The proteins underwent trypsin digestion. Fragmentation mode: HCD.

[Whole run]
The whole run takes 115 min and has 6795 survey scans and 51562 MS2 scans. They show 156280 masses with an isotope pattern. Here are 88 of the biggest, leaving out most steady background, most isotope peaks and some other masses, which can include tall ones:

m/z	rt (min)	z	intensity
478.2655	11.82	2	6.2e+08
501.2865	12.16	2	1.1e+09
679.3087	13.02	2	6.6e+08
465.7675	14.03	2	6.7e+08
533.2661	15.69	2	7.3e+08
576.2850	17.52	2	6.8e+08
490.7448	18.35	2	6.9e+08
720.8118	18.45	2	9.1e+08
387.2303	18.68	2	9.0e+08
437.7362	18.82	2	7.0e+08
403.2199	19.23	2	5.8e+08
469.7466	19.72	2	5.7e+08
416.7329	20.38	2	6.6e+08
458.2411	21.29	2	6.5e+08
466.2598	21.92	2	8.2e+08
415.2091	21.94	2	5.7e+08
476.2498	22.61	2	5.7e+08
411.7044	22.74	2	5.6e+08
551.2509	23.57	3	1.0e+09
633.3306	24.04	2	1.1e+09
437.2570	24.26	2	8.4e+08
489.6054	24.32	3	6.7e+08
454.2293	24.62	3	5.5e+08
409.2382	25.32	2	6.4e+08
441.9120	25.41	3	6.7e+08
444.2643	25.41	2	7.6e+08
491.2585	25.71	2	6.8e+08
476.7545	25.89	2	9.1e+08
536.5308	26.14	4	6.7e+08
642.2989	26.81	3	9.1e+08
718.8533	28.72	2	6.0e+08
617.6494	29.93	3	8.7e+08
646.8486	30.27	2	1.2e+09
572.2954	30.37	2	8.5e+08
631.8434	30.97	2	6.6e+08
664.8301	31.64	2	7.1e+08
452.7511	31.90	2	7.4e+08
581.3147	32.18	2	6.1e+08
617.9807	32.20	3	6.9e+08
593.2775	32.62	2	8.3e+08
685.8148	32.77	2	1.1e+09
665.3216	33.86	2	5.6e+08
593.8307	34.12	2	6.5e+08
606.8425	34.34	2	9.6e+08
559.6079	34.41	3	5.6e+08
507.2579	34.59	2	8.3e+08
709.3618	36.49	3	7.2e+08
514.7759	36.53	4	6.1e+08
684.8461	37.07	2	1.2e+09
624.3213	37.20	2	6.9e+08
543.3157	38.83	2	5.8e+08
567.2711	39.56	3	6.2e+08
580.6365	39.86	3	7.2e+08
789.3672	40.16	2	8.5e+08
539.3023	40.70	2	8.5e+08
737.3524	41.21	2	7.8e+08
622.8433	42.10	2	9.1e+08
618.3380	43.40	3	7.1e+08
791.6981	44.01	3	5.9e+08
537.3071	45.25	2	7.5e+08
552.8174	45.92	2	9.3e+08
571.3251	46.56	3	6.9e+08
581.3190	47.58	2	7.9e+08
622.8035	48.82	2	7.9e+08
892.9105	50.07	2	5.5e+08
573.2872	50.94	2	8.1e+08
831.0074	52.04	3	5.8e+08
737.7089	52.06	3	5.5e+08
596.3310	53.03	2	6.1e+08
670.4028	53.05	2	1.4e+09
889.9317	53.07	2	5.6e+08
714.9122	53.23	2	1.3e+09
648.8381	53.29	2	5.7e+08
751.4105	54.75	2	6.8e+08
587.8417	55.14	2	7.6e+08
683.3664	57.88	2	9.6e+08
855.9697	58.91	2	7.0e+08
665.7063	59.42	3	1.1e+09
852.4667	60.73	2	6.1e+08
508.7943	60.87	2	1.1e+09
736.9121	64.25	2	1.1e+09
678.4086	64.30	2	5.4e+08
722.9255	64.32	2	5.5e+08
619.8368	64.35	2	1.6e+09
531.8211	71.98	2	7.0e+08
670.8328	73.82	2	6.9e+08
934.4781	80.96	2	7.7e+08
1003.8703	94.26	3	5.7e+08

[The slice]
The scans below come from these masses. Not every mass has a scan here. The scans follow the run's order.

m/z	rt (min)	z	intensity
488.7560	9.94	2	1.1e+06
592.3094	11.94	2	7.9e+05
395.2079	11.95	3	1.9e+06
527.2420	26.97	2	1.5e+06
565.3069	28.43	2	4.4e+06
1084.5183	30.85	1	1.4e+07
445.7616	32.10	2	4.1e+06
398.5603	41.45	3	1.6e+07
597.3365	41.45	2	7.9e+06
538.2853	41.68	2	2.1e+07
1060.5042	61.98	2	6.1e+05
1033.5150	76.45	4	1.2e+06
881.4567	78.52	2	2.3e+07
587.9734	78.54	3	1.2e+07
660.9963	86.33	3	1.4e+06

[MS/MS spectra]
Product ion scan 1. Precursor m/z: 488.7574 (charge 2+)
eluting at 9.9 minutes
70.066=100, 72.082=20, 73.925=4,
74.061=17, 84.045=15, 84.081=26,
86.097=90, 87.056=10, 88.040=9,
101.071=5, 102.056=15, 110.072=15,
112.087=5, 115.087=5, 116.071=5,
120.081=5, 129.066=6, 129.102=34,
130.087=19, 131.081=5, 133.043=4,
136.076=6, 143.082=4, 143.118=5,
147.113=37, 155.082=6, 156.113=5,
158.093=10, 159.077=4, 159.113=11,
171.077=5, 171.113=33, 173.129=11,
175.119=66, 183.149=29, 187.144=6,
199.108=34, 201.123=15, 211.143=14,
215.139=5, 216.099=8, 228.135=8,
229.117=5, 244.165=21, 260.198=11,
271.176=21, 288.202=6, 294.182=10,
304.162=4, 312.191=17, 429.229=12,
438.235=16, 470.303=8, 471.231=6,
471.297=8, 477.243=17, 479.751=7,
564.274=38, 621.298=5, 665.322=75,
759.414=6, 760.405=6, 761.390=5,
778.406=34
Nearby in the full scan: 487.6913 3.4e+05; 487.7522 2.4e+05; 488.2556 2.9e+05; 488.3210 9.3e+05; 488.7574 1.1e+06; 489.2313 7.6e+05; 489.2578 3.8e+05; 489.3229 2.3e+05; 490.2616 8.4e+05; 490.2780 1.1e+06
Candidates, best first: {"TPLTSGSSAR": 0.99}
What each peak is: imm P (70.066), a1 (74.061), imm L/I (86.097), imm R-NH3 (112.087), int. SA-CO (131.081), y1-NH3 (158.093), int. SA (159.077), a2 (171.113), y1 (175.119), int. PL-CO (183.149), int. LT-CO (187.144), b2 (199.108), int. PL (211.143), int. LT (215.139), b3-H2O (294.182), b3 (312.191), y9-H2O^2+ (429.229), y9^2+ (438.235), y5 (477.243), p-H2O^2+ (479.751), y6 (564.274), y7 (665.322), y8 (778.406)

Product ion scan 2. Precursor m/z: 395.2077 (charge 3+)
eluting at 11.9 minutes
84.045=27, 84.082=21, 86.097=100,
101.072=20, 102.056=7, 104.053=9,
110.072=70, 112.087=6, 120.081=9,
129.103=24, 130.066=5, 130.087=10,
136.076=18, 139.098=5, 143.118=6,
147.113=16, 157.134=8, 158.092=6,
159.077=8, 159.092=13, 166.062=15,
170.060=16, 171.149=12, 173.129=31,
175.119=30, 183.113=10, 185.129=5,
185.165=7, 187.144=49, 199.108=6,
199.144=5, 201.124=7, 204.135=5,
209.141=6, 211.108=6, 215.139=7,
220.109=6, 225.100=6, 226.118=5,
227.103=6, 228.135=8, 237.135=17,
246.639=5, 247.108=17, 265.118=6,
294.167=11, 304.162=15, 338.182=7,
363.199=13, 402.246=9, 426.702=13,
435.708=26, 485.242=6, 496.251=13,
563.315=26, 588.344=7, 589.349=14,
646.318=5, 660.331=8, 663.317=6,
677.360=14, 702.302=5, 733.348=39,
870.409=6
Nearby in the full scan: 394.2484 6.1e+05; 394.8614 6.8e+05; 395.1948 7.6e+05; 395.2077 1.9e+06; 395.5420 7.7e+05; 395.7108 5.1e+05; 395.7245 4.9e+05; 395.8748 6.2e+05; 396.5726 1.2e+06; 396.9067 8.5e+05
Candidates, best first: {"TLVHSEDQVR": 0.99}
What each peak is: imm E-H2O (84.045), imm L/I (86.097), imm Q (101.072), imm E (102.056), imm H (110.072), imm R-NH3 (112.087), y1-NH3 (158.092), y1 (175.119), a2 (187.144), int. VH-CO (209.141), b2 (215.139), int. HS (225.100), int. QV (228.135), int. VH (237.135), y3 (402.246), y7-H2O^2+ (426.702), y7^2+ (435.708), y8^2+ (485.242), b9-H2O^2+ (496.251), y5 (646.318), y6 (733.348), y7 (870.409)

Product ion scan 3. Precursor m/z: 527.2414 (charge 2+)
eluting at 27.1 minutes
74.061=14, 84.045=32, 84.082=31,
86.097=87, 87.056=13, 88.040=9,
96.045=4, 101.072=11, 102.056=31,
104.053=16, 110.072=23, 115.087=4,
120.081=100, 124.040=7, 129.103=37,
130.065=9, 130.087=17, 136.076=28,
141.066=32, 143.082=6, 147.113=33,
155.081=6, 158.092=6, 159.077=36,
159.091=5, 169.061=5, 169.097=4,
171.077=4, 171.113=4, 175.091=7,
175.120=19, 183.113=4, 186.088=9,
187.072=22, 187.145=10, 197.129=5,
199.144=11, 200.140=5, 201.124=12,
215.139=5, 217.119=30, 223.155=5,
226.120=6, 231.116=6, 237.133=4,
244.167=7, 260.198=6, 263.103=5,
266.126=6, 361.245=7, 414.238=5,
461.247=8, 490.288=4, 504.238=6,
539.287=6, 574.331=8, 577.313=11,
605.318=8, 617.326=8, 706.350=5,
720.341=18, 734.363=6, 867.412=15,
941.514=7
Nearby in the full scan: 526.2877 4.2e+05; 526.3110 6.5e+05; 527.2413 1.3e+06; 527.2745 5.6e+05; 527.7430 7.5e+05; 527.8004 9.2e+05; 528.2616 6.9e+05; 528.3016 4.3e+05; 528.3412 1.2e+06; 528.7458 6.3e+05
Candidates, best first: {"GEFDDETLK": 0.99}
What each peak is: imm T (74.061), imm E-H2O (84.045), imm K-NH3 (84.082), imm L/I (86.097), imm D (88.040), imm E (102.056), imm F (120.081), y1-H2O (129.103), y1-NH3 (130.087), y1 (147.113), a2 (159.077), b2-H2O (169.061), b2 (187.072), y4-NH3^2+ (237.133), y2 (260.198), y3 (361.245), y4 (490.288), y5 (605.318), y6 (720.341), y7 (867.412)

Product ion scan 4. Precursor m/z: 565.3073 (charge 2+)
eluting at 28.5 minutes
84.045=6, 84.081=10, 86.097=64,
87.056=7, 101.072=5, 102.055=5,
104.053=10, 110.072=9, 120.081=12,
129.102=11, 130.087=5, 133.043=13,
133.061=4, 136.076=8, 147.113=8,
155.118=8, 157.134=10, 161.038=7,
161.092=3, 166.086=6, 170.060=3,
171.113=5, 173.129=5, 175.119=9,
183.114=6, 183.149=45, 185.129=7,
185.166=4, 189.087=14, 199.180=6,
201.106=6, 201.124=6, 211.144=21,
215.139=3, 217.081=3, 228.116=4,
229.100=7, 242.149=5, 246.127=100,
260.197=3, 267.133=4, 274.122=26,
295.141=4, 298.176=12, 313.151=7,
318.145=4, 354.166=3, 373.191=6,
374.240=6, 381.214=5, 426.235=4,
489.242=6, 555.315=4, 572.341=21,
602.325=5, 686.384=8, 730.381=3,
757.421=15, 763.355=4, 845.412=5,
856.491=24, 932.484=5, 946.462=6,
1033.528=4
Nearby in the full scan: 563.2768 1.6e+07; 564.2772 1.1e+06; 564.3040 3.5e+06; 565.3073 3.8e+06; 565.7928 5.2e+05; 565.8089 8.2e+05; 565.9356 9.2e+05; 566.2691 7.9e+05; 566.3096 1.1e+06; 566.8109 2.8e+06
Candidates, best first: {"C(cam)IVANPTNLK": 0.99}
What each peak is: imm K-NH3 (84.081), imm L/I (86.097), imm N (87.056), y1-H2O (129.102), y1-NH3 (130.087), a1 (133.043), y1 (147.113), int. VA (171.113), a2 (246.127), y2 (260.197), b2 (274.122), int. NPT-H2O (295.141), int. NPT (313.151), b3 (373.191), y3 (374.240), int. PTNL (426.235), y5-NH3 (555.315), y5 (572.341), y6 (686.384), y7 (757.421), y8 (856.491)

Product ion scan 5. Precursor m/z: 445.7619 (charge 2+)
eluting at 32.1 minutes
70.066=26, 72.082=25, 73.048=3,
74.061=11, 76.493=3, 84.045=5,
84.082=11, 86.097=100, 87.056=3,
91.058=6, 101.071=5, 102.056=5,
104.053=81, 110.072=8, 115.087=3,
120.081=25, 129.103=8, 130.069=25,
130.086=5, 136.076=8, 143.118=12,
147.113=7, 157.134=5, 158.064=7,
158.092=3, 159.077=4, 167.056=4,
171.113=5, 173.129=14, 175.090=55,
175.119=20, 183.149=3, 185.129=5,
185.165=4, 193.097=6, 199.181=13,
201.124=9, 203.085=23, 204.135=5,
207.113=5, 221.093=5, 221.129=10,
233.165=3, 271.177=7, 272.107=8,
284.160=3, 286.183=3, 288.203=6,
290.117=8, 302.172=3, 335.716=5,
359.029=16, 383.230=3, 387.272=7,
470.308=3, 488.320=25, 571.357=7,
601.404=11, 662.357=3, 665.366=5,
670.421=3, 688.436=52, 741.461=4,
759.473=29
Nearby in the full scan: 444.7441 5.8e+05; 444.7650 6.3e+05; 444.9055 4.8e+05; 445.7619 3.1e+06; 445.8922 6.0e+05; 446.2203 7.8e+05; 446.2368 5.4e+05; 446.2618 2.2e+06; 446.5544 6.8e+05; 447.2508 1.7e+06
Candidates, best first: {"MASLTVIR": 0.99}
What each peak is: imm V (72.082), imm T (74.061), imm L/I (86.097), imm M (104.053), y1-NH3 (158.092), int. AS (159.077), int. SL-CO (173.129), a2 (175.090), y1 (175.119), int. SL (201.124), b2 (203.085), y2-NH3 (271.177), b3-H2O (272.107), int. SLT-H2O (284.160), y2 (288.203), b3 (290.117), int. SLT (302.172), y6-H2O^2+ (335.716), y3 (387.272), y4-H2O (470.308), y4 (488.320), y5 (601.404), y6-H2O (670.421), y6 (688.436), y7-H2O (741.461), y7 (759.473)

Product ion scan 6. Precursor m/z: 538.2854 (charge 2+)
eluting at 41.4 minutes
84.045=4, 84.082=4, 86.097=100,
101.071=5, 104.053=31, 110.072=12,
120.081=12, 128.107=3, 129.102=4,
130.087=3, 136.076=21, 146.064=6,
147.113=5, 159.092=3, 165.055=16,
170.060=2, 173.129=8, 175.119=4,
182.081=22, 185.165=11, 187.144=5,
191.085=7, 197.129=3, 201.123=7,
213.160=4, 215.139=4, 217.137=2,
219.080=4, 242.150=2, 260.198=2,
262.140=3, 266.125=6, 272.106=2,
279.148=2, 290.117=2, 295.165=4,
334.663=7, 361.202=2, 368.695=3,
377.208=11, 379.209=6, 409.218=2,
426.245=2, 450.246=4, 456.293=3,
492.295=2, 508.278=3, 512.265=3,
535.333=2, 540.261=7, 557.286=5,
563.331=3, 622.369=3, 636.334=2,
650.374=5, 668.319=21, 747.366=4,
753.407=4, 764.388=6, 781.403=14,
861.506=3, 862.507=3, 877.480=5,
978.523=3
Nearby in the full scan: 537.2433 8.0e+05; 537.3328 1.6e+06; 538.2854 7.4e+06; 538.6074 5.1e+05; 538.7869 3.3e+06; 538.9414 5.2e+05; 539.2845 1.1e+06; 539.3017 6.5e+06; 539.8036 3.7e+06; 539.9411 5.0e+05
Candidates, best first: {"MSALHQIIY": 0.99}
What each peak is: imm Q-NH3 (84.045), imm L/I (86.097), imm Q (101.071), imm M (104.053), imm H (110.072), imm Y (136.076), y1 (182.081), a2 (191.085), b2 (219.080), int. QI (242.150), int. HQ (266.125), b3-H2O (272.106), b3 (290.117), y2 (295.165), b6^2+ (334.663), int. LHQ (379.209), int. SALH (409.218), int. ALHQ (450.246), int. LHQI (492.295), a5 (512.265), b5 (540.261), b6 (668.319), a7 (753.407), b7 (781.403)

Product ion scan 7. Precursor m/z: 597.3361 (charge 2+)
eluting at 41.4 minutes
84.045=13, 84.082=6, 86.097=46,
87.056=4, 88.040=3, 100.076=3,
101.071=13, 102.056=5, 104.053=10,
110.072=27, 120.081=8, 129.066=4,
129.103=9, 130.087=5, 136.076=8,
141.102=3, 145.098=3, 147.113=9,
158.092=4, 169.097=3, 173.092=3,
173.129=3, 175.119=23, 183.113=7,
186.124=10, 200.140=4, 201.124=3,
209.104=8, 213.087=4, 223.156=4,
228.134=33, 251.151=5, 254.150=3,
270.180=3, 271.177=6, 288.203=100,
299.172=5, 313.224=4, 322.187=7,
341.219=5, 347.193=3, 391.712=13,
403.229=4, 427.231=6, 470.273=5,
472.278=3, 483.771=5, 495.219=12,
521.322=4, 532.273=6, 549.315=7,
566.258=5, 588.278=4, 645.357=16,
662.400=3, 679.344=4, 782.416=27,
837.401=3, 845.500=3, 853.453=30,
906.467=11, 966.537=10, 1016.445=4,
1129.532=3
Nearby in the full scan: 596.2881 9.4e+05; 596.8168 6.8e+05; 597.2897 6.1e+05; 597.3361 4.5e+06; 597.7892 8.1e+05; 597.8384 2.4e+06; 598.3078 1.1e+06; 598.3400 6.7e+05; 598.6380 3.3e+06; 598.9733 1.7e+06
Candidates, best first: {"AGVLAHLEDIR": 0.99}
What each peak is: imm E-H2O (84.045), imm L/I (86.097), imm D (88.040), a2 (101.071), imm E (102.056), imm H (110.072), b2 (129.066), y1-NH3 (158.092), y1 (175.119), a3 (200.140), int. AH (209.104), int. HL-CO (223.156), b3 (228.134), int. HL (251.151), int. GVL (270.180), y2-NH3 (271.177), y2 (288.203), a4 (313.224), int. LAH (322.187), b4 (341.219), y6^2+ (391.712), y3 (403.229), y7^2+ (427.231), y8^2+ (483.771), int. HLED (495.219), a6 (521.322), y4 (532.273), b6 (549.315), y5 (645.357), b7 (662.400), y6 (782.416), y7 (853.453), b9 (906.467), y8 (966.537)

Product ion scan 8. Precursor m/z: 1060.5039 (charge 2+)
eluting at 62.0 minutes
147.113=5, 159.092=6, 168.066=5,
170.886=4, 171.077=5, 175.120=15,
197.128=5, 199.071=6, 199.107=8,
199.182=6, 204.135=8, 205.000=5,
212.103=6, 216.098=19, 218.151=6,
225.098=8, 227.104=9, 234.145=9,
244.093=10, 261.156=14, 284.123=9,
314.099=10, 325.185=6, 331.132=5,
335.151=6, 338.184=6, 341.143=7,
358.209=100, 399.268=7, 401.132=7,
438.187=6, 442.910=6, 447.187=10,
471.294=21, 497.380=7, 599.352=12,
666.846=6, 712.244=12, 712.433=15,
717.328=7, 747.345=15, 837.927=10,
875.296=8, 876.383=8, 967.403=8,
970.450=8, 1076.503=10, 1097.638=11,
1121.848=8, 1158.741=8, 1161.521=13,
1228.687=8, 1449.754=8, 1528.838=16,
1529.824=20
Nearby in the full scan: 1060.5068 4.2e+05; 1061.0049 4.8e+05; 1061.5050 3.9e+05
Candidates, best first: {"DSENPEGYMNASLIQLPGGK": 0.99}
What each peak is: y1 (147.113), int. PE-CO (199.107), y2 (204.135), int. NP (212.103), int. EN-CO (216.098), int. PE (227.104), int. EN (244.093), y3 (261.156), int. PEG (284.123), b3-H2O (314.099), y4 (358.209), int. PEGY (447.187), y5 (471.294), y6 (599.352), b7-NH3 (712.244), y7 (712.433), y16^2+ (837.927), y11 (1097.638), y12 (1228.687)

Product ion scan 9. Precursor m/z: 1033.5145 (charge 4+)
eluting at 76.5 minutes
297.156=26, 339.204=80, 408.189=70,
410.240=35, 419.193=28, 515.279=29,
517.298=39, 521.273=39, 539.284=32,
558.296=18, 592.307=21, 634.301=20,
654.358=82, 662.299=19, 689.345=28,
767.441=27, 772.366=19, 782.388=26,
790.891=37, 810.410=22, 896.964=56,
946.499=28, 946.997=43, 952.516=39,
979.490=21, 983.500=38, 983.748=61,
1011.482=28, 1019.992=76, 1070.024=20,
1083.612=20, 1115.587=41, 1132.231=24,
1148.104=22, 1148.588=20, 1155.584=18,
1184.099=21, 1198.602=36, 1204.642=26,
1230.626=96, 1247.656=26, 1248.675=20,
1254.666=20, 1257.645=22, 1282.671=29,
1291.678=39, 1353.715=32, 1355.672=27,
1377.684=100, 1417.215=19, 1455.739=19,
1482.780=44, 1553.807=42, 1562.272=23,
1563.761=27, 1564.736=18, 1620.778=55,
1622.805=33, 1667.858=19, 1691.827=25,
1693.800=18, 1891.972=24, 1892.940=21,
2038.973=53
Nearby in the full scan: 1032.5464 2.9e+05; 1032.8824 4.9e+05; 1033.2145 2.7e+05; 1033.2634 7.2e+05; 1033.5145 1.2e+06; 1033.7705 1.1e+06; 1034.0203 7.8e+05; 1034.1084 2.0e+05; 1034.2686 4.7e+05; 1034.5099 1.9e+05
Candidates, best first: {"EAPQLAEGNVIEQTHYIVVPSYAGWFDYNAIHQIEK as its M+1 isotope": 0.65, "EAPQLAEGN(deam)VIEQTHYIVVPSYAGWFDYNAIHQIEK": 0.20, "none of these": 0.15}
The 1 Da shift has two readings: isotope or deamidation.
What each peak is for the leading candidate: int. APQ (297.156), int. PQL (339.204), b4-H2O (408.189), int. APQL (410.240), int. PSYA (419.193), y4 (517.298), b5-H2O (521.273), b5 (539.284), y9^2+ (558.296), b6-H2O (592.307), y5 (654.358), int. PSYAGW (662.299), y11^2+ (689.345), y6 (767.441), y12^2+ (782.388), y8 (952.516), y17-NH3^2+ (1011.482), y17^2+ (1019.992), y9 (1115.587), y10 (1230.626), y11 (1377.684), y12 (1563.761), y13 (1620.778), y28^2+ (1667.858), y14 (1691.827), y17 (2038.973)

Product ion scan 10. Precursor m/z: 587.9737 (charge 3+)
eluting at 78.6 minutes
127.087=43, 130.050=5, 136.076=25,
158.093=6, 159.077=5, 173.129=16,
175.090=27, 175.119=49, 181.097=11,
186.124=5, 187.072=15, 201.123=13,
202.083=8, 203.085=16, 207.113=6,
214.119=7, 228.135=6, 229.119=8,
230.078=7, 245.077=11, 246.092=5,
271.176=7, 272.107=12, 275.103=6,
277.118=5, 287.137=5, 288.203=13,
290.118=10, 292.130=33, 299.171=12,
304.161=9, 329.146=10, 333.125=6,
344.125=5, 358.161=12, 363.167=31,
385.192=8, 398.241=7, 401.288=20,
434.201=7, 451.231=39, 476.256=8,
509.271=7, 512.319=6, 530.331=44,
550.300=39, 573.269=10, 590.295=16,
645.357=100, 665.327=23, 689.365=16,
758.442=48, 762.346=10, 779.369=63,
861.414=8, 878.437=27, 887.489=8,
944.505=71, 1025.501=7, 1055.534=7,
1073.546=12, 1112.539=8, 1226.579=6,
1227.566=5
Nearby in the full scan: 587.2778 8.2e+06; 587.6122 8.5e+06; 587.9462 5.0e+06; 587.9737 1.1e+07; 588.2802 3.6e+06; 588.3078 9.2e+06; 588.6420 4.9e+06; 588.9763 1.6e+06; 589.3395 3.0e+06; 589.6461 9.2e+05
Candidates, best first: {"YQALNVEGEIDELLR": 0.99}
What each peak is: imm Y (136.076), y1-NH3 (158.093), int. EG-CO (159.077), y1 (175.119), int. NV-CO (186.124), int. EG (187.072), int. VE-CO (201.123), int. NV (214.119), int. LN (228.135), int. VE (229.119), int. DE (245.077), y2-NH3 (271.176), b2-NH3 (275.103), y2 (288.203), b2 (292.130), int. ALN (299.171), int. EID (358.161), b3 (363.167), int. ALNV (398.241), y3 (401.288), b4 (476.256), y4-H2O (512.319), y4 (530.331), b5-NH3 (573.269), b5 (590.295), y5 (645.357), b6 (689.365), y6 (758.442), y7 (887.489), y8 (944.505), y9-H2O (1055.534), y9 (1073.546)
Probably mixed in: AMSIMNSFVNDVFER (3+, m/z 587.28): b2 (203.085), b3 (290.118), y2 (304.161), y3 (451.231), y4 (550.300), y5 (665.327), y6 (779.369), y7 (878.437), y8 (1025.501), y9 (1112.539), y10 (1226.579)

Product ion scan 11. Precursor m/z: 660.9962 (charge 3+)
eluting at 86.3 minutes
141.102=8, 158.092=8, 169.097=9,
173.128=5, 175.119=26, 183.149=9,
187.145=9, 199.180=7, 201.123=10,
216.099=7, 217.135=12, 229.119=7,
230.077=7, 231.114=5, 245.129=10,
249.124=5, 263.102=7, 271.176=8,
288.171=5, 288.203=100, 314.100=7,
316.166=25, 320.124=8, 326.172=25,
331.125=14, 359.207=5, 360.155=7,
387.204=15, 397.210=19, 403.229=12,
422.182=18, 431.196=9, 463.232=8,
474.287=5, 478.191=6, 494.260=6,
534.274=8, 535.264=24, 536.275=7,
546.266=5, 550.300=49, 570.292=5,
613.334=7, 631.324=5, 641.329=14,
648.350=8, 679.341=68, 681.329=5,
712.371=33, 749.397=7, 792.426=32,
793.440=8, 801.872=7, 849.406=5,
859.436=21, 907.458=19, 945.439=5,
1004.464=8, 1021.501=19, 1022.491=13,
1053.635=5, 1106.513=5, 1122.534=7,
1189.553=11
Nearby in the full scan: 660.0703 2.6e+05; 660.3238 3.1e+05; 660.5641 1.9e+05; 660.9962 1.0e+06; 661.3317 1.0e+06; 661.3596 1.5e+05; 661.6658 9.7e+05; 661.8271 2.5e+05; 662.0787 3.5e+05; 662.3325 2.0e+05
Candidates, best first: {"APIDPFAFTNDLEFDLR": 0.99}
What each peak is: a2 (141.102), y1-NH3 (158.092), b2 (169.097), y1 (175.119), int. ID-CO (201.123), int. TN (216.099), int. PF-CO (217.135), int. ID (229.119), int. ND (230.077), int. FT-H2O (231.114), int. PF (245.129), int. FT (249.124), int. FD (263.102), y2-NH3 (271.176), y2 (288.203), int. PFA (316.166), int. PID (326.172), int. TND (331.125), int. DPF (360.155), b4 (397.210), y3 (403.229), int. DPFA (431.196), int. PFAF (463.232), int. FTND (478.191), b5 (494.260), y4 (550.300), int. PIDPF (570.292), a6 (613.334), b6 (641.329), y5 (679.341), b7 (712.371), y6 (792.426), b8 (859.436), y7 (907.458), y8-NH3 (1004.464), y8 (1021.501), y9 (1122.534), b11 (1189.553)

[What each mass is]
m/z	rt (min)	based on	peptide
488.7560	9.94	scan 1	TPLTSGSSAR
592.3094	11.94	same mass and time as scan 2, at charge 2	TLVHSEDQVR
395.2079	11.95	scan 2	TLVHSEDQVR
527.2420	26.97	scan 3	GEFDDETLK
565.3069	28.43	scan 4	C(cam)IVANPTNLK
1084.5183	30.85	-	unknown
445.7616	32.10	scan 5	MASLTVIR
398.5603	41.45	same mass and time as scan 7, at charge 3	AGVLAHLEDIR
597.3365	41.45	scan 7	AGVLAHLEDIR
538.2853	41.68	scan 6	MSALHQIIY
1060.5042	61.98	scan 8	DSENPEGYMNASLIQLPGGK
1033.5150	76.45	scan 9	EAPQLAEGNVIEQTHYIVVPSYAGWFDYNAIHQIEK as its M+1 isotope (uncertain)
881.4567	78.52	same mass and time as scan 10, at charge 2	YQALNVEGEIDELLR
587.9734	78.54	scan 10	YQALNVEGEIDELLR
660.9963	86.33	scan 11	APIDPFAFTNDLEFDLR